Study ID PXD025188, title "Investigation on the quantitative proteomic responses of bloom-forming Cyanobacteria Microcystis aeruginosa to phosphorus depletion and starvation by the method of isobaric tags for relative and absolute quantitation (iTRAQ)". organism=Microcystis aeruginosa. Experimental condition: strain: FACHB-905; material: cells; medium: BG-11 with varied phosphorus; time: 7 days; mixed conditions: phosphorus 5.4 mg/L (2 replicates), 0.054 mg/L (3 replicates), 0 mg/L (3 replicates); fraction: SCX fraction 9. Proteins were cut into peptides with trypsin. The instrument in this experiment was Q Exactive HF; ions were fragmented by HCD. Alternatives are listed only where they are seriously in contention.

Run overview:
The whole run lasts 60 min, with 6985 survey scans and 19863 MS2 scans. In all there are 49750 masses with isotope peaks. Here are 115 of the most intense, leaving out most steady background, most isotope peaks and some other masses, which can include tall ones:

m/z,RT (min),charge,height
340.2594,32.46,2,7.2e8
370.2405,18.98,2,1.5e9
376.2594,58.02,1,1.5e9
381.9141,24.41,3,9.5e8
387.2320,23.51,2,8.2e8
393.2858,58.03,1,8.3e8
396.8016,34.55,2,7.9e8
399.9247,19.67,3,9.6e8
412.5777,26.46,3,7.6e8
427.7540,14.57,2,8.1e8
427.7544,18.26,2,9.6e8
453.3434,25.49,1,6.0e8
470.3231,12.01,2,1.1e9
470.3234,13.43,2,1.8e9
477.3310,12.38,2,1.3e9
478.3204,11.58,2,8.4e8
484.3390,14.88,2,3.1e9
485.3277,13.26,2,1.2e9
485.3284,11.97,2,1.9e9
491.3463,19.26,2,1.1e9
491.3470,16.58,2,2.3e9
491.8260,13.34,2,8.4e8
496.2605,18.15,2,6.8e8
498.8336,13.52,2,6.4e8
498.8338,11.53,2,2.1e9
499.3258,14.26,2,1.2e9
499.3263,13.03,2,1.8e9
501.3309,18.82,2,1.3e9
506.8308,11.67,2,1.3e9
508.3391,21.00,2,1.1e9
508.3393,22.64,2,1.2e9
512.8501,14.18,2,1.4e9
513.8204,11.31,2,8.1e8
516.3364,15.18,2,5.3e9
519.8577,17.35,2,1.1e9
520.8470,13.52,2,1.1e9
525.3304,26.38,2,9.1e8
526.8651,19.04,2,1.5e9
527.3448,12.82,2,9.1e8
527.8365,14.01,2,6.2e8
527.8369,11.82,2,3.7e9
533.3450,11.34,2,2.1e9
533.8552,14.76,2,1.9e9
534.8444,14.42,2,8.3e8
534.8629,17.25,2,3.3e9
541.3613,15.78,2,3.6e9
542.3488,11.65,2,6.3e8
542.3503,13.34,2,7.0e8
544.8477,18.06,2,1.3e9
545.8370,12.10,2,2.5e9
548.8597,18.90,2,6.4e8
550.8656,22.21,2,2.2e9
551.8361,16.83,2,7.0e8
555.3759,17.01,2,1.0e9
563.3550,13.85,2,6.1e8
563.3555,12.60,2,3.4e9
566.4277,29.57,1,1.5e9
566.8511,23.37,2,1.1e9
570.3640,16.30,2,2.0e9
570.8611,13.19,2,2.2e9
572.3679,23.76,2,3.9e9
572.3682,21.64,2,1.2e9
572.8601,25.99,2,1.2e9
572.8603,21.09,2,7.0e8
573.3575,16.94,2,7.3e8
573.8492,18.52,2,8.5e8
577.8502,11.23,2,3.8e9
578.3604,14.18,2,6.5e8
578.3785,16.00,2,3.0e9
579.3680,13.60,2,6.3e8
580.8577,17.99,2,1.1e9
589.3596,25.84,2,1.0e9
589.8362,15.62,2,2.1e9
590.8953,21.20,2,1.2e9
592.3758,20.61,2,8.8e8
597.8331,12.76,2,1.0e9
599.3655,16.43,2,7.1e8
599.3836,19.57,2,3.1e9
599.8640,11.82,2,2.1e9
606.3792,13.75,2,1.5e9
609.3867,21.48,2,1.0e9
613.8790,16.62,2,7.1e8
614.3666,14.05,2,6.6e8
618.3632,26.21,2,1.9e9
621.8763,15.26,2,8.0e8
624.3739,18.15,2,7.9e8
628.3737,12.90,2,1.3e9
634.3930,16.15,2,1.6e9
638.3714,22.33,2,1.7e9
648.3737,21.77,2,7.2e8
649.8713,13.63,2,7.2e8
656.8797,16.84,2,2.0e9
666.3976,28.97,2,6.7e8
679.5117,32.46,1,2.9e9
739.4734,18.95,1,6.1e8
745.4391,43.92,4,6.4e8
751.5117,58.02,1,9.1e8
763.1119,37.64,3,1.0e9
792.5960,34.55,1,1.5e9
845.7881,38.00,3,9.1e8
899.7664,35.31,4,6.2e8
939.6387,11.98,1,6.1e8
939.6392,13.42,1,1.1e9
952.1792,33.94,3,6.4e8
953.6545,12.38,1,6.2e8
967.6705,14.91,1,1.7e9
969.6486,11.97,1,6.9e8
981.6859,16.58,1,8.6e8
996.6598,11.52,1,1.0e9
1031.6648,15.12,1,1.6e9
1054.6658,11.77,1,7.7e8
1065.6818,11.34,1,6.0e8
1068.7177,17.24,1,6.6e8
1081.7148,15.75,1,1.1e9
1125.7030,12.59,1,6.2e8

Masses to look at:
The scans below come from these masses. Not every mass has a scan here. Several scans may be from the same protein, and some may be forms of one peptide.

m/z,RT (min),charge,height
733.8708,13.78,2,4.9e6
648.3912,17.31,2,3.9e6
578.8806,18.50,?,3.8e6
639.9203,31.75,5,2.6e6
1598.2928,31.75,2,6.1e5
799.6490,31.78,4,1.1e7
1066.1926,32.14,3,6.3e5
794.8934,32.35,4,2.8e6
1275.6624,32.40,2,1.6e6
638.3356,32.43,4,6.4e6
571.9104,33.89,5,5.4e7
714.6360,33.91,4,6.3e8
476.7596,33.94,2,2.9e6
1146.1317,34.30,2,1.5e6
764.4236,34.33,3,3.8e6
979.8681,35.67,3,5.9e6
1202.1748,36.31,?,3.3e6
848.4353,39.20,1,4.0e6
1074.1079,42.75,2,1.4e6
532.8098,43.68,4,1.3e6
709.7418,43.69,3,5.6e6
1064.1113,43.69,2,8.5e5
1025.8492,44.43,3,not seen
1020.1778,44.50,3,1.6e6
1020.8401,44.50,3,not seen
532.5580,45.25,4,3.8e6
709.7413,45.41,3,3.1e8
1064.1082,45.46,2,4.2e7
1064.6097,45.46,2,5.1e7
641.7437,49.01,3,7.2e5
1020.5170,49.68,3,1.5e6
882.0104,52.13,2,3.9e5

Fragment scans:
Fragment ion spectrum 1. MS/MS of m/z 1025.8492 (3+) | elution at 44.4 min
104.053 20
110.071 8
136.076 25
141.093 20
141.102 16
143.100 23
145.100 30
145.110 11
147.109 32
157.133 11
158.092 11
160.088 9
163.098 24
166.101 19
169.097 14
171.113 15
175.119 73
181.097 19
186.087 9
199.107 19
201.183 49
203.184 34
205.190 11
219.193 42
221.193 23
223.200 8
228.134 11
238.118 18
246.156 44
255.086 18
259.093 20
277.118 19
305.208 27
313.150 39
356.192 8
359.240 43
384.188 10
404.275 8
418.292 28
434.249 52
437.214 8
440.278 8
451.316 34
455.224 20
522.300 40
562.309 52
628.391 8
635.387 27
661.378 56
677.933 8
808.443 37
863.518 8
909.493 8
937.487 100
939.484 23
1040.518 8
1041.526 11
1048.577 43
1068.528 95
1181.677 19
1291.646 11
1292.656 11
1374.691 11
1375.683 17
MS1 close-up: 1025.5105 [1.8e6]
Matched peaks:
m/z 175.12: y1+ +R
m/z 246.16: y2+ +A
m/z 359.24: y3+ +L
m/z 522.30: y4+ +Y
m/z 635.39: y5+ +L
m/z 1048.58: y9+
m/z 1291.65: y11+ +NE
m/z 434.25: b1+ +[iTRAQ8plex]-E
m/z 562.31: b2+ +Q
m/z 661.38: b3+ +V
m/z 808.44: b4+ +F
m/z 937.49: b5+ +E
m/z 1068.53: b6+ +M
m/z 158.09: y1-NH3+
m/z 1374.69: y12-CH4SO+
m/z 909.49: a5+
m/z 171.11: internal PT-CO
m/z 181.10: internal PT-H2O
m/z 186.09: internal GGA
m/z 199.11: internal PT
m/z 228.13: internal QV
m/z 277.12: internal FE
m/z 313.15: internal PTGG
m/z 384.19: internal PTGGA
m/z 455.22: internal PTGGAA
m/z 104.05: imm(M)
m/z 136.08: imm(Y)
m/z 305.21: whole tag
m/z 1292.66: y11+ M+1
m/z 1375.68: y12-CH4SO+ M+1
Rank 1: [iTRAQ8plex]-EQVFEMPTGGAAIM[Oxidation]NEGENLLYLAR as its M+2 isotope, 0.95

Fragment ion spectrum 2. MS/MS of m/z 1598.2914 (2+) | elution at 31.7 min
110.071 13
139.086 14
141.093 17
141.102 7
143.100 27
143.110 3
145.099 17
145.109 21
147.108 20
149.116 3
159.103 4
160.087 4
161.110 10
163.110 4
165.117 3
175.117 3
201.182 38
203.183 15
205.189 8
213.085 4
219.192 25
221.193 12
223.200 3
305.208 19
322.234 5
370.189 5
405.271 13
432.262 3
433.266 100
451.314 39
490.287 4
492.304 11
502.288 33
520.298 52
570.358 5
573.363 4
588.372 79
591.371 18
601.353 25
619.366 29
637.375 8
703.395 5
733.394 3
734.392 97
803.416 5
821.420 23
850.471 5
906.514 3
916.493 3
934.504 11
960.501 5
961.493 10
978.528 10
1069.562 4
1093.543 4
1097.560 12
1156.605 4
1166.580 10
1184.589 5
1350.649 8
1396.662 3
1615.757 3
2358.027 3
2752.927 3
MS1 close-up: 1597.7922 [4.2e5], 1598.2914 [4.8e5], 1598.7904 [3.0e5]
Matched peaks:
m/z 451.31: y1+ +K[iTRAQ8plex]
m/z 588.37: y2+ +H
m/z 703.40: y3+ +D
m/z 850.47: y4+ +F
m/z 978.53: y5+ +Q
m/z 1093.54: y6+ +D
m/z 1350.65: y9+ +GAE
m/z 433.27: b1+ +[iTRAQ8plex]-Q
m/z 520.30: b2+ +S
m/z 619.37: b3+ +V
m/z 734.39: b4+ +N[Deamidated]
m/z 821.42: b5+ +S
m/z 934.50: b6+ +I
m/z 1097.56: b7+ +Y
m/z 1184.59: b8+ +S
m/z 1396.66: b10+ +PD
m/z 570.36: y2-H2O+
m/z 960.50: y5-H2O+
m/z 961.49: y5-NH3+
m/z 502.29: b2-H2O+
m/z 601.35: b3-H2O+
m/z 803.42: b5-H2O+
m/z 916.49: b6-H2O+
m/z 1166.58: b8-H2O+
m/z 405.27: a1+
m/z 492.30: a2+
m/z 591.37: a3+
m/z 906.51: a6+
m/z 1156.61: a8+
m/z 213.09: internal PD
m/z 110.07: imm(H)
m/z 305.21: whole tag
Rank 1: [iTRAQ8plex]-QSVN[Deamidated]SIYSPDLATYGAEDQFDHK[iTRAQ8plex] as its M+1 isotope, 0.90

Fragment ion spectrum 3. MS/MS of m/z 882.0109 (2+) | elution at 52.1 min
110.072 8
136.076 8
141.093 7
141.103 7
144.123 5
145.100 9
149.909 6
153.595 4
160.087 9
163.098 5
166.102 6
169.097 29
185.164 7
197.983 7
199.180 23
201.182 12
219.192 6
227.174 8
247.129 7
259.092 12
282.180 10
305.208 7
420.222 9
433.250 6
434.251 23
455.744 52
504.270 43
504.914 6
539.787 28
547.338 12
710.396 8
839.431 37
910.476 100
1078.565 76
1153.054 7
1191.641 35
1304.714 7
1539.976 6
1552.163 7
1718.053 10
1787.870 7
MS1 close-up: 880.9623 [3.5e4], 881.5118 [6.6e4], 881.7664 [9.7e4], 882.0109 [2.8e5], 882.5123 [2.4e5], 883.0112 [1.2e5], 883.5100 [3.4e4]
Matched peaks:
m/z 247.13: y2+ +ID
m/z 434.25: b1+ +[iTRAQ8plex]-E
m/z 547.34: b2+ +I
m/z 710.40: b3+ +Y
m/z 839.43: b4+ +E
m/z 910.48: b5+ +A
m/z 1078.57: b7+ +PA
m/z 1191.64: b8+ +L
m/z 1304.71: b9+ +L
m/z 141.10: internal AP-CO
m/z 169.10: internal AP
m/z 199.18: internal LL-CO
m/z 227.17: internal LL
m/z 282.18: internal PAL
m/z 136.08: imm(Y)
m/z 305.21: whole tag
Rank 1: [iTRAQ8plex]-EIYEAPALLVLID, 0.99

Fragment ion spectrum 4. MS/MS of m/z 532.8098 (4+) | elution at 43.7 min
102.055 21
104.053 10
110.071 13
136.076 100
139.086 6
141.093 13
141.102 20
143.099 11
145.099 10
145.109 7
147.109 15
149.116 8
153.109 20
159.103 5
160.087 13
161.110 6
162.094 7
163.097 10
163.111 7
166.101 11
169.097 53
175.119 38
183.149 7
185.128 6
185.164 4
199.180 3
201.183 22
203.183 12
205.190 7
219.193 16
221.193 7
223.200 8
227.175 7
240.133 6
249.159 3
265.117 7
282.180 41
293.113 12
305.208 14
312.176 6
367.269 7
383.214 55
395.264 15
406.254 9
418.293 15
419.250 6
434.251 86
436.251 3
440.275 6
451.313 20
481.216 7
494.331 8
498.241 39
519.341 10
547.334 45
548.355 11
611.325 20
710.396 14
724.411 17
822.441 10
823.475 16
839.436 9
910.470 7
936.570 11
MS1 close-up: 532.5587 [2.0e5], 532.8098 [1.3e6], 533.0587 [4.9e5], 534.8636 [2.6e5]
Matched peaks:
m/z 175.12: y1+ +R
m/z 312.18: y2+ +H
m/z 383.21: y3+ +A
m/z 498.24: y4+ +D
m/z 611.33: y5+ +I
m/z 724.41: y6+ +L
m/z 823.48: y7+ +V
m/z 936.57: y8+ +L
m/z 434.25: b1+ +[iTRAQ8plex]-E
m/z 547.33: b2+ +I
m/z 710.40: b3+ +Y
m/z 839.44: b4+ +E
m/z 910.47: b5+ +A
m/z 481.22: y4-NH3+
m/z 406.25: a1+
m/z 519.34: a2+
m/z 141.10: internal AP-CO
m/z 169.10: internal AP
m/z 185.13: internal AL
m/z 199.18: internal LL-CO
m/z 227.18: internal LL
m/z 240.13: internal APA
m/z 265.12: internal YE-CO
m/z 282.18: internal PAL
m/z 293.11: internal YE
m/z 395.26: internal PALL
m/z 494.33: internal PALLV
m/z 102.06: imm(E)
m/z 110.07: imm(H)
m/z 136.08: imm(Y)
Rank 1: [iTRAQ8plex]-EIYEAPALLVLIDAHR as its M+1 isotope, 0.99

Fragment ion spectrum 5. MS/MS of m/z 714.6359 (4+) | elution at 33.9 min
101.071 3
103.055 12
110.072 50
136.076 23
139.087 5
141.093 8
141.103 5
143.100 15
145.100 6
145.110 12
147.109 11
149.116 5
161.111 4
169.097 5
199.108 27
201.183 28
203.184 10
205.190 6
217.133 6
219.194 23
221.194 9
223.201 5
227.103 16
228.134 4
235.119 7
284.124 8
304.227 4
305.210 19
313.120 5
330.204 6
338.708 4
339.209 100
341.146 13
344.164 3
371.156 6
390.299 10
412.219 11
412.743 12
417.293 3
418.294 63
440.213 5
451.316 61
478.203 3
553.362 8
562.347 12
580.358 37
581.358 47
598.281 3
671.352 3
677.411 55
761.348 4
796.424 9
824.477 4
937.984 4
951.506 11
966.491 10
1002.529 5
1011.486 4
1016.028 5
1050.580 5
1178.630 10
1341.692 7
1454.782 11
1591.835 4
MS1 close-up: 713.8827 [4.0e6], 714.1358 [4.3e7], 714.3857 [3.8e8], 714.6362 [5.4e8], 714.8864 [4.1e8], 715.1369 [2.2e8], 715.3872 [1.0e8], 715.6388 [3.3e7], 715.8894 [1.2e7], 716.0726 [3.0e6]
Matched peaks:
m/z 451.32: y1+ +K[iTRAQ8plex]
m/z 580.36: y2+ +E
m/z 677.41: y3+ +P
m/z 339.21: y3++
m/z 824.48: y4+ +F
m/z 412.74: y4++
m/z 418.29: b1+ +[iTRAQ8plex]-I
m/z 581.36: b2+ +Y
m/z 951.51: b6+
m/z 1050.58: b7+ +V
m/z 1178.63: b8+ +Q
m/z 1341.69: b9+ +Y
m/z 1454.78: b10+ +L
m/z 1591.84: b11+ +H
m/z 796.42: b11++
m/z 937.98: b14++ +PAD
m/z 966.49: b15++ +G
m/z 1016.03: b16++ +V
m/z 562.35: y2-H2O+
m/z 330.20: y3-H2O++
m/z 390.30: a1+
m/z 553.36: a2+
m/z 141.10: internal PA-CO
m/z 169.10: internal PA
m/z 199.11: internal PE-CO
m/z 227.10: internal PE
m/z 228.13: internal VQ
m/z 235.12: internal HP
m/z 284.12: internal PAD
m/z 341.15: internal PADG
m/z 371.16: internal PSGE
m/z 440.21: internal PADGV
m/z 598.28: internal PSGEVQ
m/z 101.07: imm(Q)
m/z 110.07: imm(H)
m/z 136.08: imm(Y)
m/z 305.21: whole tag
Rank 1: [iTRAQ8plex]-IYPSGEVQYLHPADGVFPEK[iTRAQ8plex] as its M+1 isotope, 0.99

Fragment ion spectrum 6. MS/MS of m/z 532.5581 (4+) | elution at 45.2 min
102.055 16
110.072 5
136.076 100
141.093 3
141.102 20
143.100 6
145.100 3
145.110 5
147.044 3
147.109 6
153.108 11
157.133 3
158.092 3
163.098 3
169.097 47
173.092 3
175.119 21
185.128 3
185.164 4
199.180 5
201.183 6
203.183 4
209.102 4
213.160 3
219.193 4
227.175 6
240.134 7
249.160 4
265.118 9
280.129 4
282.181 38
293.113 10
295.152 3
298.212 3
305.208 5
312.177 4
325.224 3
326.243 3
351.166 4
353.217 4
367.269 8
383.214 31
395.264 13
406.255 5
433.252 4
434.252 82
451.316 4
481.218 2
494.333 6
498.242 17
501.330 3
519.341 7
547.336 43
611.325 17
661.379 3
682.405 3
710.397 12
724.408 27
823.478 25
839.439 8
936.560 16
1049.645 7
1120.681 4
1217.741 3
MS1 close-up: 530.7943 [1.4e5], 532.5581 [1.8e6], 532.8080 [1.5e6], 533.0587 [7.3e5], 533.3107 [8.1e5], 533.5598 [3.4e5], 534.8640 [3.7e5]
Compared with scan 3, this peptide measures about 364.20 Da heavier. The peaks in common include scan 3's b1+, b2+, b3+ and b4+. Shifted by that mass: that scan's y2+ to 611.33 (y5+ here).
Matched peaks:
m/z 175.12: y1+ +R
m/z 312.18: y2+ +H
m/z 383.21: y3+ +A
m/z 498.24: y4+ +D
m/z 611.33: y5+ +I
m/z 724.41: y6+ +L
m/z 823.48: y7+ +V
m/z 936.56: y8+ +L
m/z 1049.65: y9+ +L
m/z 1120.68: y10+ +A
m/z 1217.74: y11+ +P
m/z 434.25: b1+ +[iTRAQ8plex]-E
m/z 547.34: b2+ +I
m/z 710.40: b3+ +Y
m/z 839.44: b4+ +E
m/z 158.09: y1-NH3+
m/z 295.15: y2-NH3+
m/z 481.22: y4-NH3+
m/z 406.26: a1+
m/z 519.34: a2+
m/z 682.41: a3+
m/z 141.10: internal AP-CO
m/z 157.13: internal AL-CO
m/z 169.10: internal AP
m/z 185.13: internal AL
m/z 185.16: internal LV-CO
m/z 199.18: internal LL-CO
m/z 209.10: internal AH
m/z 213.16: internal LV
m/z 227.18: internal LL
m/z 240.13: internal APA
m/z 265.12: internal YE-CO
m/z 282.18: internal PAL
m/z 293.11: internal YE
m/z 298.21: internal ALL
m/z 326.24: internal LLV
m/z 353.22: internal APAL
m/z 395.26: internal PALL
m/z 494.33: internal PALLV
m/z 102.06: imm(E)
m/z 110.07: imm(H)
m/z 136.08: imm(Y)
Rank 1: [iTRAQ8plex]-EIYEAPALLVLIDAHR, 0.99

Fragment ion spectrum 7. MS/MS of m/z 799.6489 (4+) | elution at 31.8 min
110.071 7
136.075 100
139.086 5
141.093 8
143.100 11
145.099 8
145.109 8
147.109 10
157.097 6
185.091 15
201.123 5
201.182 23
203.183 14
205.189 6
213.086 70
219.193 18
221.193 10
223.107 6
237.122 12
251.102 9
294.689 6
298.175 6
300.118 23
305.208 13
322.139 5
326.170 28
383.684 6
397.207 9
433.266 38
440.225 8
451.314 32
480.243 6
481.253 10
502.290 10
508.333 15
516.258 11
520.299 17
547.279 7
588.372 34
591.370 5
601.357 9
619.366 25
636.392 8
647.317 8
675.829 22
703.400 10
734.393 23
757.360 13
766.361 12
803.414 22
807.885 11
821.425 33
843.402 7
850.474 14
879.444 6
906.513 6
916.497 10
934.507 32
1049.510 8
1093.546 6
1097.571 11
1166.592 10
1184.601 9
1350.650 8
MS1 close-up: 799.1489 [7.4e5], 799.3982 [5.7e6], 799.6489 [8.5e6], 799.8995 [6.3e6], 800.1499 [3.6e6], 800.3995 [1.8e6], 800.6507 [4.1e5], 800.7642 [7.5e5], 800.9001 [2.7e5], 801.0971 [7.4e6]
Matched peaks:
m/z 451.31: y1+ +K[iTRAQ8plex]
m/z 588.37: y2+ +H
m/z 294.69: y2++
m/z 703.40: y3+ +D
m/z 850.47: y4+ +F
m/z 1093.55: y6+ +DQ
m/z 547.28: y6++
m/z 647.32: y8++ +AE
m/z 1350.65: y9+ +G
m/z 675.83: y9++
m/z 757.36: y10++ +Y
m/z 807.89: y11++ +T
m/z 843.40: y12++ +A
m/z 433.27: b1+ +[iTRAQ8plex]-Q
m/z 520.30: b2+ +S
m/z 619.37: b3+ +V
m/z 734.39: b4+ +N[Deamidated]
m/z 821.43: b5+ +S
m/z 934.51: b6+ +I
m/z 1097.57: b7+ +Y
m/z 1184.60: b8+ +S
m/z 481.25: y5-NH3++
m/z 502.29: b2-H2O+
m/z 601.36: b3-H2O+
m/z 803.41: b5-H2O+
m/z 916.50: b6-H2O+
m/z 1166.59: b8-H2O+
m/z 591.37: a3+
m/z 906.51: a6+
m/z 157.10: internal SP-CO
m/z 185.09: internal SP
m/z 201.12: internal SI
m/z 213.09: internal PD
m/z 223.11: internal YS-CO
m/z 251.10: internal YS
m/z 300.12: internal SPD
m/z 322.14: internal TYG
m/z 326.17: internal PDL
m/z 397.21: internal PDLA
m/z 110.07: imm(H)
m/z 136.08: imm(Y)
m/z 305.21: whole tag
Rank 1: [iTRAQ8plex]-QSVN[Deamidated]SIYSPDLATYGAEDQFDHK[iTRAQ8plex] as its M+1 isotope, 0.90

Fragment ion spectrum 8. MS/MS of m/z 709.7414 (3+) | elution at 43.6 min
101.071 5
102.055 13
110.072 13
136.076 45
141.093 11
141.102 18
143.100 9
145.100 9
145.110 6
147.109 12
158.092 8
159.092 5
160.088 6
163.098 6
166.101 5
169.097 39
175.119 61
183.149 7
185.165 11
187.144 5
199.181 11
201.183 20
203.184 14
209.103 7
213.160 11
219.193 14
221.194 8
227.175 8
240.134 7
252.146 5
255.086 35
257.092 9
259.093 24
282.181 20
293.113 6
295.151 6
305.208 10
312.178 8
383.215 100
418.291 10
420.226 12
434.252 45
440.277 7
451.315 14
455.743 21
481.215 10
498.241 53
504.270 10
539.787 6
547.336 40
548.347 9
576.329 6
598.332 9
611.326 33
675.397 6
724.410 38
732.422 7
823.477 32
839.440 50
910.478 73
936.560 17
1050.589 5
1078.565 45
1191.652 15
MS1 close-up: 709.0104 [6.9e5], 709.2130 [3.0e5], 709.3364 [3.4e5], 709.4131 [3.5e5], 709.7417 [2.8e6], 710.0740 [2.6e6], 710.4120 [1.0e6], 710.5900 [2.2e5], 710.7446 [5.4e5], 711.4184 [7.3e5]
The same neutral mass as scan 6, in a different charge state, but 2 min earlier. Recurring here: scan 6's y1+, y2+, y3+, y4+, y5+, y6+, y7+ and y8+.
Matched peaks:
m/z 175.12: y1+ +R
m/z 312.18: y2+ +H
m/z 383.22: y3+ +A
m/z 498.24: y4+ +D
m/z 611.33: y5+ +I
m/z 724.41: y6+ +L
m/z 823.48: y7+ +V
m/z 936.56: y8+ +L
m/z 434.25: b1+ +[iTRAQ8plex]-E
m/z 547.34: b2+ +I
m/z 839.44: b4+ +YE
m/z 910.48: b5+ +A
m/z 1078.57: b7+ +PA
m/z 1191.65: b8+ +L
m/z 158.09: y1-NH3+
m/z 295.15: y2-NH3+
m/z 481.22: y4-NH3+
m/z 141.10: internal AP-CO
m/z 169.10: internal AP
m/z 185.17: internal LV-CO
m/z 199.18: internal LL-CO
m/z 209.10: internal AH
m/z 213.16: internal LV
m/z 227.18: internal LL
m/z 240.13: internal APA
m/z 282.18: internal PAL
m/z 293.11: internal YE
m/z 102.06: imm(E)
m/z 110.07: imm(H)
m/z 136.08: imm(Y)
Rank 1: [iTRAQ8plex]-EIYEAPALLVLIDAHR, 0.99

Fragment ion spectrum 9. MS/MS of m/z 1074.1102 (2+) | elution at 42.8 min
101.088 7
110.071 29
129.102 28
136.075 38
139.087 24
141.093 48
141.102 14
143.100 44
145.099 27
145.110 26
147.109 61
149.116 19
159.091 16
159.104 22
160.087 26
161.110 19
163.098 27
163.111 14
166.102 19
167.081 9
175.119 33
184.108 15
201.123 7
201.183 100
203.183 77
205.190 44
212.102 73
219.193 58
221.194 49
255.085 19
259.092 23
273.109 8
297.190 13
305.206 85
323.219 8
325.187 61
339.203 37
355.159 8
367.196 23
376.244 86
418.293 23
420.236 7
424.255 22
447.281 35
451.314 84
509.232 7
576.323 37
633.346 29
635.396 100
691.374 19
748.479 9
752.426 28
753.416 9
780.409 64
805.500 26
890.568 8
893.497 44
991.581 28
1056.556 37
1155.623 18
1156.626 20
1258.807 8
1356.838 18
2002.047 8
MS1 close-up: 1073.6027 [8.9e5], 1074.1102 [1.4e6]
Matched peaks:
m/z 451.31: y1+ +K[iTRAQ8plex]
m/z 635.40: y3+ +PS
m/z 748.48: y4+ +L
m/z 805.50: y5+ +G
m/z 991.58: y6+ +W
m/z 376.24: b1+ +[iTRAQ8plex]-A
m/z 447.28: b2+ +A
m/z 576.32: b3+ +E
m/z 633.35: b4+ +G
m/z 780.41: b5+ +F
m/z 893.50: b6+ +I
m/z 1056.56: b7+ +Y
m/z 1155.62: b8+ +V
m/z 136.08: imm(Y)
m/z 159.09: imm(W)
m/z 1156.63: b8+ M+1
Rank 1: [iTRAQ8plex]-AAEGFIYVWGLPSK[iTRAQ8plex] as its M+1 isotope, 0.99

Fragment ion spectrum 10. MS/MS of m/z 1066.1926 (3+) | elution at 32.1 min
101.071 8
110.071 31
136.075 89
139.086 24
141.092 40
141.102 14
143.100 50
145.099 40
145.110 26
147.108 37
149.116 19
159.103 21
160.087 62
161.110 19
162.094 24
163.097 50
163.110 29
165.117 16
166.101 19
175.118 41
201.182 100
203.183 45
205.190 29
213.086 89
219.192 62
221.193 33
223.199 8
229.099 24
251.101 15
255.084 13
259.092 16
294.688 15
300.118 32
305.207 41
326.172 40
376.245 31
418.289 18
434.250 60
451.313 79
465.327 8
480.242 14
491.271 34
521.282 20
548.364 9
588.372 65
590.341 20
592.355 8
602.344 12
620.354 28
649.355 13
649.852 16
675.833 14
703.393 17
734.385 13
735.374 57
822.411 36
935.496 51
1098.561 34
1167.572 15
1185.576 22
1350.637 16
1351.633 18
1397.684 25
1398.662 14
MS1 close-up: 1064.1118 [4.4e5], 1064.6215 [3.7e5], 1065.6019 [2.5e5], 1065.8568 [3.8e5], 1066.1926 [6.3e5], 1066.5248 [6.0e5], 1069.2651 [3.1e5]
Matched peaks:
m/z 451.31: y1+ +K[iTRAQ8plex]
m/z 588.37: y2+ +H
m/z 294.69: y2++
m/z 703.39: y3+ +D
m/z 1350.64: y9+
m/z 675.83: y9++
m/z 434.25: b1+ +[iTRAQ8plex]-Q[Deamidated]
m/z 521.28: b2+ +S
m/z 620.35: b3+ +V
m/z 734.39: b4+ +N
m/z 602.34: b3-H2O+
m/z 1167.57: b8-NH3+
m/z 592.36: a3+
m/z 101.07: imm(Q)
m/z 110.07: imm(H)
m/z 136.08: imm(Y)
m/z 305.21: whole tag
m/z 1351.63: y9+ M+1
Rank 1: [iTRAQ8plex]-Q[Deamidated]SVNSIYSPDLATYGAEDQFDHK[iTRAQ8plex] as its M+2 isotope, 0.40 / something unlisted, 0.60

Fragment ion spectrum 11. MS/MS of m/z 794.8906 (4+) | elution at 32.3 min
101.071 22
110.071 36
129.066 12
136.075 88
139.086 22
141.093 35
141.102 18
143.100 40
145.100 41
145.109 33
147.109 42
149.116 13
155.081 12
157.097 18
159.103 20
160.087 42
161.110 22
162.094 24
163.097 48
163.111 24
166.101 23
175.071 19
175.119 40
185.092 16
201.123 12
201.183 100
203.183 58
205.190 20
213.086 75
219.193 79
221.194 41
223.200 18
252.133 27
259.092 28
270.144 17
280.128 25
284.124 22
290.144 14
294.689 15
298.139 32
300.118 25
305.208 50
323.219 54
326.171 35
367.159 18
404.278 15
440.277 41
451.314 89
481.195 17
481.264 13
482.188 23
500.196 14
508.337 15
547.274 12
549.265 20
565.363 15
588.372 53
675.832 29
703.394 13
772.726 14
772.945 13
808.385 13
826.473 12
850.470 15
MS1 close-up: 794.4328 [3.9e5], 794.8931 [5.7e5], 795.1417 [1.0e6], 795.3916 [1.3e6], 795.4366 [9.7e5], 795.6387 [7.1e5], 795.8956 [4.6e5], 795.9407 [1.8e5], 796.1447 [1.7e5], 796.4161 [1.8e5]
Matched peaks:
m/z 451.31: y1+ +K[iTRAQ8plex]
m/z 588.37: y2+ +H
m/z 294.69: y2++
m/z 703.39: y3+ +D
m/z 850.47: y4+ +F
m/z 547.27: y6++ +DQ
m/z 675.83: y9++ +GAE
m/z 481.26: y5-NH3++
m/z 101.07: imm(Q)
m/z 110.07: imm(H)
m/z 136.08: imm(Y)
m/z 305.21: whole tag
Rank 1: [iTRAQ8plex]-QSVN[Ammonia-loss]SIYSPDLATYGAEDQFDHK[iTRAQ8plex], 0.25 / [iTRAQ8plex]-Q[Ammonia-loss]SVNSIYSPDLATYGAEDQFDHK[iTRAQ8plex], 0.10 / something unlisted, 0.65
The doubt is over which residue is modified.

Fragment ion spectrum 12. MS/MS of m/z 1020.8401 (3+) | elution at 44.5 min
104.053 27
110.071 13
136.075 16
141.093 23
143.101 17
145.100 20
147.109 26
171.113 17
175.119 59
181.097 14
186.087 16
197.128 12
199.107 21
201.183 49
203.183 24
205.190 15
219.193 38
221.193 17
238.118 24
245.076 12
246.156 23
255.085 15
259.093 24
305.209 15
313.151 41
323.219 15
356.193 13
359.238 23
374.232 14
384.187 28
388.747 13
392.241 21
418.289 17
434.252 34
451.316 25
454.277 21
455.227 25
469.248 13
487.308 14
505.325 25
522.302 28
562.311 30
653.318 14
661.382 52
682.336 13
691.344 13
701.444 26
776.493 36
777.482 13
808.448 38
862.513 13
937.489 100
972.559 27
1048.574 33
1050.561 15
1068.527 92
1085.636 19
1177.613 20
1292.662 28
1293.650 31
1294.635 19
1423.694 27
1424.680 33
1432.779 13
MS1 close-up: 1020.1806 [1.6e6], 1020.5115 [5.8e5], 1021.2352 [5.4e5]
Matched peaks:
m/z 175.12: y1+ +R
m/z 246.16: y2+ +A
m/z 359.24: y3+ +L
m/z 522.30: y4+ +Y
m/z 862.51: y7+ +NLL
m/z 1048.57: y9+ +GE
m/z 1177.61: y10+ +E
m/z 1292.66: y11+ +N[Deamidated]
m/z 1423.69: y12+ +M
m/z 434.25: b1+ +[iTRAQ8plex]-E
m/z 562.31: b2+ +Q
m/z 661.38: b3+ +V
m/z 808.45: b4+ +F
m/z 937.49: b5+ +E
m/z 1068.53: b6+ +M
m/z 186.09: internal GGA
m/z 313.15: internal PTGG
m/z 384.19: internal PTGGA
m/z 104.05: imm(M)
m/z 136.08: imm(Y)
m/z 305.21: whole tag
Rank 1: [iTRAQ8plex]-EQVFEMPTGGAAIMN[Deamidated]EGENLLYLAR as its M+2 isotope, 0.90

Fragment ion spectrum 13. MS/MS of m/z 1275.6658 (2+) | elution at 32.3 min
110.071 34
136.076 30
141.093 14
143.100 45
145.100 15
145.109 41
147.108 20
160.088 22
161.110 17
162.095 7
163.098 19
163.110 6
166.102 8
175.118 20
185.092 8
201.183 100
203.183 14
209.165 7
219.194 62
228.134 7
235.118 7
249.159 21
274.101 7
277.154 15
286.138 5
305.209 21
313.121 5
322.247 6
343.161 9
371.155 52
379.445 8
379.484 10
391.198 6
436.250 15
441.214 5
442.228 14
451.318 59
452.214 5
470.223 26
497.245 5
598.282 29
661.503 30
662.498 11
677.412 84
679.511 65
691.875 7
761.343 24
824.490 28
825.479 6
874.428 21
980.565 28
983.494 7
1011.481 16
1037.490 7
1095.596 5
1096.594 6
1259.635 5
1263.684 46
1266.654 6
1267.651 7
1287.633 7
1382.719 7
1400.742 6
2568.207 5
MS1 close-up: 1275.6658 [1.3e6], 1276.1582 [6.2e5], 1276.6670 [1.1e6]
Matched peaks:
m/z 451.32: y1+ +K[iTRAQ8plex]
m/z 677.41: y3+ +PE
m/z 980.57: y6+ +GVF
m/z 1095.60: y7+ +D
m/z 1263.68: y9+ +PA
m/z 1400.74: y10+ +H
m/z 277.15: b2+ +IY
m/z 874.43: b8+
m/z 1037.49: b9+ +Y
m/z 1287.63: b11+ +LH
m/z 691.88: y10-H2O++
m/z 249.16: a2+
m/z 1259.64: a11+
m/z 1266.65: p-H2O++
m/z 274.10: internal SGE
m/z 286.14: internal GEV
m/z 343.16: internal ADGV
m/z 371.16: internal PSGE
m/z 391.20: internal VQY
m/z 470.22: internal PSGEV
m/z 598.28: internal PSGEVQ
m/z 110.07: imm(H)
m/z 136.08: imm(Y)
m/z 1096.59: y7+ M+1
Rank 1: IYPSGEVQYLHPADGVFPEK[iTRAQ8plex], 0.99

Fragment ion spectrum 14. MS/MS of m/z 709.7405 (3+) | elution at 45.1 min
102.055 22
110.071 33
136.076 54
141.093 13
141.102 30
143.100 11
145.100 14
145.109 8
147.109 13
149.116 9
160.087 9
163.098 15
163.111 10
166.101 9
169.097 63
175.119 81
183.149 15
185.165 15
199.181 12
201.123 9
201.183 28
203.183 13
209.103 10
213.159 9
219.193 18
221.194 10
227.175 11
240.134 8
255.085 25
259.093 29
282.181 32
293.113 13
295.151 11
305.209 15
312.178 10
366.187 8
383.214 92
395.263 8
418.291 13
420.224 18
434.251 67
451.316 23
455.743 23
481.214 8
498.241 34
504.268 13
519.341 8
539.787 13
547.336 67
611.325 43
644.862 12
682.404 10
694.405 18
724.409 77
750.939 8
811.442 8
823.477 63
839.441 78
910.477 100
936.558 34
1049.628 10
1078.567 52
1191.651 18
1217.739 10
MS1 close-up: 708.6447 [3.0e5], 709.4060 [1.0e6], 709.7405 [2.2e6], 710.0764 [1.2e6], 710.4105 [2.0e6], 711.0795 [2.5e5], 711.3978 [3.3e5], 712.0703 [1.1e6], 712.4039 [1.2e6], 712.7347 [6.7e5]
Same precursor as scan 8, but 2 min later. Recurring here: scan 8's y1+, y2+, y3+, y4+, y5+, y6+, y7+ and y8+.
Matched peaks:
m/z 175.12: y1+ +R
m/z 312.18: y2+ +H
m/z 383.21: y3+ +A
m/z 498.24: y4+ +D
m/z 611.33: y5+ +I
m/z 724.41: y6+ +L
m/z 823.48: y7+ +V
m/z 936.56: y8+ +L
m/z 1217.74: y11+ +PAL
m/z 434.25: b1+ +[iTRAQ8plex]-E
m/z 547.34: b2+ +I
m/z 839.44: b4+ +YE
m/z 910.48: b5+ +A
m/z 1078.57: b7+ +PA
m/z 1191.65: b8+ +L
m/z 295.15: y2-NH3+
m/z 366.19: y3-NH3+
m/z 481.21: y4-NH3+
m/z 519.34: a2+
m/z 682.40: a3+
m/z 141.10: internal AP-CO
m/z 169.10: internal AP
m/z 185.17: internal LV-CO
m/z 199.18: internal LL-CO
m/z 209.10: internal AH
m/z 213.16: internal LV
m/z 227.18: internal LL
m/z 240.13: internal APA
m/z 282.18: internal PAL
m/z 293.11: internal YE
m/z 395.26: internal PALL
m/z 102.06: imm(E)
m/z 110.07: imm(H)
m/z 136.08: imm(Y)
m/z 305.21: whole tag
Rank 1: [iTRAQ8plex]-EIYEAPALLVLIDAHR, 0.99

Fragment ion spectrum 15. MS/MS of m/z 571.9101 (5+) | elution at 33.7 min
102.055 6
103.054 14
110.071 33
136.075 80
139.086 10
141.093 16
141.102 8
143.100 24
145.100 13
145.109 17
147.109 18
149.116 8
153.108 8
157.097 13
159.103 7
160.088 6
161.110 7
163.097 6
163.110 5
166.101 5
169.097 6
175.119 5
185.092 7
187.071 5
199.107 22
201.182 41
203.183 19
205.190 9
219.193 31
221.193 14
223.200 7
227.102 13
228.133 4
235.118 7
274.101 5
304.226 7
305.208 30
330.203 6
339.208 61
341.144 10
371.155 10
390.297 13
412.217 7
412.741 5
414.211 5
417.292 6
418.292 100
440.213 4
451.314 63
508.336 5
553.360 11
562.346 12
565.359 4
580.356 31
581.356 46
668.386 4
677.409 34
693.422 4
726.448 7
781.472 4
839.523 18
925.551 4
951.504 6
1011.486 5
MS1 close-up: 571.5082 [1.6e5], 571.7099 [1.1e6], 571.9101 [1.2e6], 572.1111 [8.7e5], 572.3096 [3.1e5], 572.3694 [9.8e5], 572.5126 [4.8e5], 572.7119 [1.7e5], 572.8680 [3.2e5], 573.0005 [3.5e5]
Matched peaks:
m/z 451.31: y1+ +K[iTRAQ8plex]
m/z 580.36: y2+ +E
m/z 677.41: y3+ +P
m/z 339.21: y3++
m/z 412.74: y4++ +F
m/z 418.29: b1+ +[iTRAQ8plex]-I
m/z 581.36: b2+ +Y
m/z 951.50: b6+
m/z 562.35: y2-H2O+
m/z 330.20: y3-H2O++
m/z 390.30: a1+
m/z 553.36: a2+
m/z 141.10: internal PA-CO
m/z 157.10: internal GV
m/z 169.10: internal PA
m/z 185.09: internal PS
m/z 187.07: internal GE
m/z 199.11: internal PE-CO
m/z 227.10: internal PE
m/z 228.13: internal VQ
m/z 235.12: internal HP
m/z 274.10: internal SGE
m/z 341.14: internal PADG
m/z 371.16: internal PSGE
m/z 414.21: internal YLH
m/z 440.21: internal PADGV
m/z 102.06: imm(E)
m/z 110.07: imm(H)
m/z 136.08: imm(Y)
m/z 305.21: whole tag
Rank 1: [iTRAQ8plex]-IYPSGEVQYLHPADGVFPEK[iTRAQ8plex] as its M+1 isotope, 0.85 / something unlisted, 0.15

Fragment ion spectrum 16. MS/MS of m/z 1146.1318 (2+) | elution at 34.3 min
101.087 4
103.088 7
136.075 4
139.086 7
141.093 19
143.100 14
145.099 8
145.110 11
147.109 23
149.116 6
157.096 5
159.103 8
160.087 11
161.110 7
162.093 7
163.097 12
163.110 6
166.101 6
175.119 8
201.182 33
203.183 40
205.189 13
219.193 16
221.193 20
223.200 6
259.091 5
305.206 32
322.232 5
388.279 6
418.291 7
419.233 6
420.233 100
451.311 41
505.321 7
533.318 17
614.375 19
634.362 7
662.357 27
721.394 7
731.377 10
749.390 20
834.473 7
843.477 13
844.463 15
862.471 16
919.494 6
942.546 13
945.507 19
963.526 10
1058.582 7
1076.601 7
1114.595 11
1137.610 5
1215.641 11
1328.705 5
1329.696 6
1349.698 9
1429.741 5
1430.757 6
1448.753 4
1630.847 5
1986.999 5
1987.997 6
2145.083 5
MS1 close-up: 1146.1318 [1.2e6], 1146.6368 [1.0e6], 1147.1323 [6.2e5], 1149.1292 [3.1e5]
Matched peaks:
m/z 451.31: y1+ +K[iTRAQ8plex]
m/z 614.38: y2+ +Y
m/z 843.48: y4+ +TQ
m/z 942.55: y5+ +V
m/z 1114.60: y7+ +GD
m/z 1215.64: y8+ +T
m/z 1328.71: y9+ +L
m/z 420.23: b1+ +[iTRAQ8plex]-D
m/z 533.32: b2+ +L
m/z 662.36: b3+ +E
m/z 749.39: b4+ +S
m/z 862.47: b5+ +L
m/z 963.53: b6+ +T
m/z 1076.60: b7+ +L
m/z 1349.70: b10+ +TGD
m/z 1448.75: b11+ +V
m/z 731.38: b4-H2O+
m/z 844.46: b5-H2O+
m/z 945.51: b6-H2O+
m/z 1058.58: b7-H2O+
m/z 1430.76: b11-H2O+
m/z 505.32: a2+
m/z 634.36: a3+
m/z 721.39: a4+
m/z 834.47: a5+
m/z 1137.61: p-NH3++
m/z 136.08: imm(Y)
Rank 1: [iTRAQ8plex]-DLESLTLTGDVTQYK[iTRAQ8plex], 0.99

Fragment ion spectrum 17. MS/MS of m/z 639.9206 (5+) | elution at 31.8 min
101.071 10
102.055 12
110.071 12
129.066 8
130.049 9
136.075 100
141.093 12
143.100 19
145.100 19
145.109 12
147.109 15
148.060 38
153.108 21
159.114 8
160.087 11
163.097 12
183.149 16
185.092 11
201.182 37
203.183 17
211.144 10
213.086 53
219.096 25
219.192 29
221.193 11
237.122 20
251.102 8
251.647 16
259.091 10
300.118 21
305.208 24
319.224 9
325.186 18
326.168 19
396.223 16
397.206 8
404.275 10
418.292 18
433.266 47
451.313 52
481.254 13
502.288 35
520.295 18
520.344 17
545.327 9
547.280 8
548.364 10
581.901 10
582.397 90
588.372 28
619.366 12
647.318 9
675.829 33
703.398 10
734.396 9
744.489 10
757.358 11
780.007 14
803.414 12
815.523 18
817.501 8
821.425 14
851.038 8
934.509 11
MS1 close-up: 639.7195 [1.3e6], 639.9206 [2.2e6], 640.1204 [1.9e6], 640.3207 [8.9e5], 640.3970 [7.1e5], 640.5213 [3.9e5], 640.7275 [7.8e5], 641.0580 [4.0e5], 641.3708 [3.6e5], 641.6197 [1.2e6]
Matched peaks:
m/z 451.31: y1+ +K[iTRAQ8plex]
m/z 588.37: y2+ +H
m/z 703.40: y3+ +D
m/z 547.28: y6++ +DQF
m/z 647.32: y8++ +AE
m/z 675.83: y9++ +G
m/z 757.36: y10++ +Y
m/z 433.27: b1+ +[iTRAQ8plex]-Q
m/z 520.30: b2+ +S
m/z 619.37: b3+ +V
m/z 734.40: b4+ +N[Deamidated]
m/z 821.43: b5+ +S
m/z 934.51: b6+ +I
m/z 481.25: y5-NH3++
m/z 502.29: b2-H2O+
m/z 803.41: b5-H2O+
m/z 300.12: internal SPD
m/z 326.17: internal PDL
m/z 397.21: internal PDLA
m/z 101.07: imm(Q)
m/z 102.06: imm(E)
m/z 110.07: imm(H)
m/z 136.08: imm(Y)
m/z 305.21: whole tag
Rank 1: [iTRAQ8plex]-QSVN[Deamidated]SIYSPDLATYGAEDQFDHK[iTRAQ8plex] as its M+1 isotope, 0.90

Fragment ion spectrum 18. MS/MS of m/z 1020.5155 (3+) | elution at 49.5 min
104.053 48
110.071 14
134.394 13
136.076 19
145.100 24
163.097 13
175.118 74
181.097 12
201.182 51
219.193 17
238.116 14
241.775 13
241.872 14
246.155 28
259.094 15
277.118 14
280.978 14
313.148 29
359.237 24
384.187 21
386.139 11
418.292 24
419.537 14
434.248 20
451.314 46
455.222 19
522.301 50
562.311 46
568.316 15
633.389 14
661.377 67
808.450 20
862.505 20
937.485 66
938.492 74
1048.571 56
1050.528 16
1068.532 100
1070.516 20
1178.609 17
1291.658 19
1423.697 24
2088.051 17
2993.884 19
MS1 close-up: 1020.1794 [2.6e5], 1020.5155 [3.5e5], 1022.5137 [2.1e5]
Matched peaks:
m/z 175.12: y1+ +R
m/z 246.16: y2+ +A
m/z 359.24: y3+ +L
m/z 522.30: y4+ +Y
m/z 862.51: y7+ +NLL
m/z 1048.57: y9+ +GE
m/z 1291.66: y11+ +NE
m/z 434.25: b1+ +[iTRAQ8plex]-E
m/z 562.31: b2+ +Q
m/z 661.38: b3+ +V
m/z 808.45: b4+ +F
m/z 937.49: b5+ +E
m/z 1068.53: b6+ +M
m/z 1050.53: b6-H2O+
m/z 633.39: a3+
m/z 277.12: internal FE
m/z 313.15: internal PTGG
m/z 384.19: internal PTGGA
m/z 455.22: internal PTGGAA
m/z 104.05: imm(M)
m/z 136.08: imm(Y)
m/z 938.49: b5+ M+1
Rank 1: [iTRAQ8plex]-EQVFEMPTGGAAIMNEGENLLYLAR as its M+2 isotope, 0.98

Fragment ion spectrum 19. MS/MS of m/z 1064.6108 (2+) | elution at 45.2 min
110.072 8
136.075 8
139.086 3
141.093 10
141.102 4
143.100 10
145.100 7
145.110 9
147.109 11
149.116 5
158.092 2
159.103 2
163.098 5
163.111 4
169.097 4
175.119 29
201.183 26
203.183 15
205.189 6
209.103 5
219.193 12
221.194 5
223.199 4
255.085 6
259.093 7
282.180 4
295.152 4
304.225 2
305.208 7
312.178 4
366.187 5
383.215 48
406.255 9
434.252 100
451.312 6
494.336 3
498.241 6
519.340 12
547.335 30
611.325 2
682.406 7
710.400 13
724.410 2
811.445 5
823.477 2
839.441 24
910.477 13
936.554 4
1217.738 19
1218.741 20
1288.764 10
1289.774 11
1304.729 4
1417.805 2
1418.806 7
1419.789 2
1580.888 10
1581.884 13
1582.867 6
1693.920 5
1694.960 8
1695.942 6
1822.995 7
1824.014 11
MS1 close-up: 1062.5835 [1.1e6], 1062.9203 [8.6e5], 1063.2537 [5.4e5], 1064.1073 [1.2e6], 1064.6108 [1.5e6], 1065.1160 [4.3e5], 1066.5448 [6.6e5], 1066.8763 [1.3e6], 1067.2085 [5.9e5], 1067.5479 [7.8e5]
Matched peaks:
m/z 175.12: y1+ +R
m/z 312.18: y2+ +H
m/z 383.22: y3+ +A
m/z 498.24: y4+ +D
m/z 611.33: y5+ +I
m/z 724.41: y6+ +L
m/z 823.48: y7+ +V
m/z 936.55: y8+ +L
m/z 1217.74: y11+ +PAL
m/z 1288.76: y12+ +A
m/z 1417.81: y13+ +E
m/z 1580.89: y14+ +Y
m/z 434.25: b1+ +[iTRAQ8plex]-E
m/z 547.34: b2+ +I
m/z 710.40: b3+ +Y
m/z 839.44: b4+ +E
m/z 910.48: b5+ +A
m/z 1304.73: b9+
m/z 158.09: y1-NH3+
m/z 295.15: y2-NH3+
m/z 366.19: y3-NH3+
m/z 406.26: a1+
m/z 519.34: a2+
m/z 682.41: a3+
m/z 811.45: a4+
m/z 141.10: internal AP-CO
m/z 169.10: internal AP
m/z 209.10: internal AH
m/z 282.18: internal PAL
m/z 494.34: internal PALLV
m/z 110.07: imm(H)
m/z 136.08: imm(Y)
m/z 1218.74: y11+ M+1
m/z 1289.77: y12+ M+1
m/z 1418.81: y13+ M+1
m/z 1581.88: y14+ M+1
Rank 1: [iTRAQ8plex]-EIYEAPALLVLIDAHR as its M+1 isotope, 0.99

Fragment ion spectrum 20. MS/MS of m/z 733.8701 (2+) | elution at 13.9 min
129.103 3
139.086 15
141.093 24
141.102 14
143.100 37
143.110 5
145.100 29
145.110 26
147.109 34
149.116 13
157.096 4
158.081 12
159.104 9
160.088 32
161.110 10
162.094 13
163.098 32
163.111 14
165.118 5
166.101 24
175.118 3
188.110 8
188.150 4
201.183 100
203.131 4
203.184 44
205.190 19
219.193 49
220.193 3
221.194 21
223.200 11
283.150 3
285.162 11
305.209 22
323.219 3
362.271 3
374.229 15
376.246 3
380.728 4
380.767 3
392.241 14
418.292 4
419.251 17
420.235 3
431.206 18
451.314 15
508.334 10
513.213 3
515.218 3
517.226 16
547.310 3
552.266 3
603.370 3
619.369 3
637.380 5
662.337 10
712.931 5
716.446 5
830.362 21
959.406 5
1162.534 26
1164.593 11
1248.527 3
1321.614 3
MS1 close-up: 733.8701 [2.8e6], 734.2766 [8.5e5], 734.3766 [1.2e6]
Matched peaks:
m/z 451.31: y1+ +K[iTRAQ8plex]
m/z 508.33: y2+ +G
m/z 637.38: y3+ +E
m/z 392.24: b1+ +[iTRAQ8plex]-S
m/z 552.27: b2+ +C[Carbamidomethyl]
m/z 830.36: b4+ +YD
m/z 959.41: b5+ +E
m/z 619.37: y3-H2O+
m/z 305.21: whole tag
Rank 1: [iTRAQ8plex]-SC[Carbamidomethyl]YDEGK[iTRAQ8plex], 0.90

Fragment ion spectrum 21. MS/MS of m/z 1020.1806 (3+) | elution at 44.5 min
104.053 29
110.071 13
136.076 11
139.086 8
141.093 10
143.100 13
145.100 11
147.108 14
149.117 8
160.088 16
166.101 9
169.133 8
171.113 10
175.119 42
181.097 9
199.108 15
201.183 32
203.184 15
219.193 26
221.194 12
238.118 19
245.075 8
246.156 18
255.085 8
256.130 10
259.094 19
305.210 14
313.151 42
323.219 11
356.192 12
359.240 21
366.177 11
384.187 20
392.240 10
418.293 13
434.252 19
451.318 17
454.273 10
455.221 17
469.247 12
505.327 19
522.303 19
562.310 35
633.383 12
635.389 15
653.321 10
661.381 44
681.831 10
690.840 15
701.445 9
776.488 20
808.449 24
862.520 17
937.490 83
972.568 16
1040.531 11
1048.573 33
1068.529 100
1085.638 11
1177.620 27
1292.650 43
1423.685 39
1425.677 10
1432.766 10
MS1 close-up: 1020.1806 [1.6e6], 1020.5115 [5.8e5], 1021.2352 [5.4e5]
Matched peaks:
m/z 175.12: y1+ +R
m/z 246.16: y2+ +A
m/z 359.24: y3+ +L
m/z 522.30: y4+ +Y
m/z 635.39: y5+ +L
m/z 862.52: y7+ +NL
m/z 1048.57: y9+ +GE
m/z 1177.62: y10+ +E
m/z 1292.65: y11+ +N[Deamidated]
m/z 1423.69: y12+ +M
m/z 434.25: b1+ +[iTRAQ8plex]-E
m/z 562.31: b2+ +Q
m/z 661.38: b3+ +V
m/z 808.45: b4+ +F
m/z 937.49: b5+ +E
m/z 1068.53: b6+ +M
m/z 633.38: a3+
m/z 1040.53: a6+
m/z 171.11: internal PT-CO
m/z 181.10: internal PT-H2O
m/z 199.11: internal PT
m/z 238.12: internal PTG-H2O
m/z 245.08: internal N[Deamidated]E
m/z 256.13: internal PTG
m/z 313.15: internal PTGG
m/z 384.19: internal PTGGA
m/z 455.22: internal PTGGAA
m/z 104.05: imm(M)
m/z 136.08: imm(Y)
m/z 305.21: whole tag
Rank 1: [iTRAQ8plex]-EQVFEMPTGGAAIMN[Deamidated]EGENLLYLAR, 0.99

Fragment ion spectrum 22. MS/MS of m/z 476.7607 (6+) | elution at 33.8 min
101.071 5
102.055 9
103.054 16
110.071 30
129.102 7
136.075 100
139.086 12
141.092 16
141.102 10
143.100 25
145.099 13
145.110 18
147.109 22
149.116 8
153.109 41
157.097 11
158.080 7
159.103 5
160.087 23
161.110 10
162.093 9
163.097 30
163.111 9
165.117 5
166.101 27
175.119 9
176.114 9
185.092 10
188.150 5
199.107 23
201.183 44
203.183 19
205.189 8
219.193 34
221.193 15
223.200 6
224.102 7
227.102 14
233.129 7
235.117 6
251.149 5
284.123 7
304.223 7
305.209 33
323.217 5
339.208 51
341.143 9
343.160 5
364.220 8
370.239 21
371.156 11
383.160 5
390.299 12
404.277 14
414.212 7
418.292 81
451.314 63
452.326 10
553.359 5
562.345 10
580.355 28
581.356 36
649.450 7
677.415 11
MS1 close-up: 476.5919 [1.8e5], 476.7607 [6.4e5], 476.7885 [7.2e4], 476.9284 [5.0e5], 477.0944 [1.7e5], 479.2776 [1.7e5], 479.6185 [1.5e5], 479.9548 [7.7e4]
Matched peaks:
m/z 451.31: y1+ +K[iTRAQ8plex]
m/z 580.36: y2+ +E
m/z 677.42: y3+ +P
m/z 339.21: y3++
m/z 418.29: b1+ +[iTRAQ8plex]-I
m/z 581.36: b2+ +Y
m/z 562.35: y2-H2O+
m/z 390.30: a1+
m/z 553.36: a2+
m/z 284.12: internal PAD
m/z 341.14: internal PADG
m/z 343.16: internal ADGV
m/z 371.16: internal PSGE
m/z 414.21: internal YLH
m/z 101.07: imm(Q)
m/z 102.06: imm(E)
m/z 110.07: imm(H)
m/z 136.08: imm(Y)
m/z 305.21: whole tag
Rank 1: [iTRAQ8plex]-IYPSGEVQYLHPADGVFPEK[iTRAQ8plex] as its M+1 isotope, 0.45 / something unlisted, 0.55

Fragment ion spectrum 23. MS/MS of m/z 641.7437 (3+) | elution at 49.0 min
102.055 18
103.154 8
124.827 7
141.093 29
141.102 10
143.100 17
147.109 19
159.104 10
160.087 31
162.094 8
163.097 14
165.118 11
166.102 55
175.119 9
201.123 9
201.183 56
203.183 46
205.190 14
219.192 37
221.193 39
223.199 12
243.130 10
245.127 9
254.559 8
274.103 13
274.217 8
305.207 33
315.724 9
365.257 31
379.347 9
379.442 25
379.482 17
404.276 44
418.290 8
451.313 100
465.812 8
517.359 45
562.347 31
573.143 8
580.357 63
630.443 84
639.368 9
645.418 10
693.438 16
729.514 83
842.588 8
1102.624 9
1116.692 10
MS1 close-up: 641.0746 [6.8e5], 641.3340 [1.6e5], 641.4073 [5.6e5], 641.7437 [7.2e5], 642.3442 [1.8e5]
Matched peaks:
m/z 451.31: y1+ +K[iTRAQ8plex]
m/z 580.36: y2+ +E
m/z 693.44: y3+ +I
m/z 404.28: b1+ +[iTRAQ8plex]-V
m/z 517.36: b2+ +I
m/z 630.44: b3+ +L
m/z 729.51: b4+ +V
m/z 842.59: b5+ +I
m/z 562.35: y2-H2O+
m/z 201.12: internal IS
m/z 243.13: internal IE
m/z 102.06: imm(E)
m/z 305.21: whole tag
Rank 1: [iTRAQ8plex]-VILVISEGLIEK[iTRAQ8plex] as its M+2 isotope, 0.99

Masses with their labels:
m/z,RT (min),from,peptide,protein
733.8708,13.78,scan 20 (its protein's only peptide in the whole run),[iTRAQ8plex]-SC[Carbamidomethyl]YDEGK[iTRAQ8plex],rfbB (rests on one peptide)
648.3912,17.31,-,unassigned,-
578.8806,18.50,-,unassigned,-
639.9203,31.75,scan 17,[iTRAQ8plex]-QSVN[Deamidated]SIYSPDLATYGAEDQFDHK[iTRAQ8plex] as its M+1 isotope,argG
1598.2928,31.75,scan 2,[iTRAQ8plex]-QSVN[Deamidated]SIYSPDLATYGAEDQFDHK[iTRAQ8plex] as its M+1 isotope,argG
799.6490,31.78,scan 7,[iTRAQ8plex]-QSVN[Deamidated]SIYSPDLATYGAEDQFDHK[iTRAQ8plex] as its M+1 isotope,argG
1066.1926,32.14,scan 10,[iTRAQ8plex]-Q[Deamidated]SVNSIYSPDLATYGAEDQFDHK[iTRAQ8plex] as its M+2 isotope (only a guess),"argG, if the peptide is right"
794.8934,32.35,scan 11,[iTRAQ8plex]-QSVN[Ammonia-loss]SIYSPDLATYGAEDQFDHK[iTRAQ8plex] (only a guess),"argG, if the peptide is right"
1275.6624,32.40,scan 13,IYPSGEVQYLHPADGVFPEK[iTRAQ8plex],psaD
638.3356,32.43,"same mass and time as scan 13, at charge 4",IYPSGEVQYLHPADGVFPEK[iTRAQ8plex],psaD
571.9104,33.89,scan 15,[iTRAQ8plex]-IYPSGEVQYLHPADGVFPEK[iTRAQ8plex] as its M+1 isotope,psaD
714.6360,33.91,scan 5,[iTRAQ8plex]-IYPSGEVQYLHPADGVFPEK[iTRAQ8plex] as its M+1 isotope,psaD
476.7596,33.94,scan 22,[iTRAQ8plex]-IYPSGEVQYLHPADGVFPEK[iTRAQ8plex] as its M+1 isotope (only a guess),"psaD, if the peptide is right"
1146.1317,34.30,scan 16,[iTRAQ8plex]-DLESLTLTGDVTQYK[iTRAQ8plex],argG
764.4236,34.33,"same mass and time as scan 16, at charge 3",[iTRAQ8plex]-DLESLTLTGDVTQYK[iTRAQ8plex],argG
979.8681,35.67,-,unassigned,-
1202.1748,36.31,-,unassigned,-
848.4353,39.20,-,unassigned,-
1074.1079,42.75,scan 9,[iTRAQ8plex]-AAEGFIYVWGLPSK[iTRAQ8plex] as its M+1 isotope,argG
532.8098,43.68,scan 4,[iTRAQ8plex]-EIYEAPALLVLIDAHR as its M+1 isotope,argG
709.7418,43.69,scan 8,[iTRAQ8plex]-EIYEAPALLVLIDAHR,argG
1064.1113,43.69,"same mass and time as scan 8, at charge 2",[iTRAQ8plex]-EIYEAPALLVLIDAHR,argG
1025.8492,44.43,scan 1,[iTRAQ8plex]-EQVFEMPTGGAAIM[Oxidation]NEGENLLYLAR as its M+2 isotope,psaD
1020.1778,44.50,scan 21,[iTRAQ8plex]-EQVFEMPTGGAAIMN[Deamidated]EGENLLYLAR,psaD
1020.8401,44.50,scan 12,[iTRAQ8plex]-EQVFEMPTGGAAIMN[Deamidated]EGENLLYLAR as its M+2 isotope,psaD
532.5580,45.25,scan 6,[iTRAQ8plex]-EIYEAPALLVLIDAHR,argG
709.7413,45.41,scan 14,[iTRAQ8plex]-EIYEAPALLVLIDAHR,argG
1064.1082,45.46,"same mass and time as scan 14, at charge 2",[iTRAQ8plex]-EIYEAPALLVLIDAHR,argG
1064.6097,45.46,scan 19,[iTRAQ8plex]-EIYEAPALLVLIDAHR as its M+1 isotope,argG
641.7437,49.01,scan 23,[iTRAQ8plex]-VILVISEGLIEK[iTRAQ8plex] as its M+2 isotope,Chloroplastic outer envelope membrane protein homolog (B0JQ19)
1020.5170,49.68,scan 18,[iTRAQ8plex]-EQVFEMPTGGAAIMNEGENLLYLAR as its M+2 isotope,psaD
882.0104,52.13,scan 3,[iTRAQ8plex]-EIYEAPALLVLID,argG

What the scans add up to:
- Scans 1, 5, 12, 13, 15, 18 and 21: 2 peptides of Photosystem I reaction center subunit II (psaD, B0JH00). These scans cover residues 37-61 and 88-107 of its 141 residues. Scan 22 may belong here too.
- Scans 2, 3, 4, 6, 7, 8, 9, 14, 16, 17 and 19: 5 peptides of Argininosuccinate synthase (argG, B0JM14). These scans cover residues 272-302 and 356-392 of its 401 residues. Scans 10 and 11 may belong here too.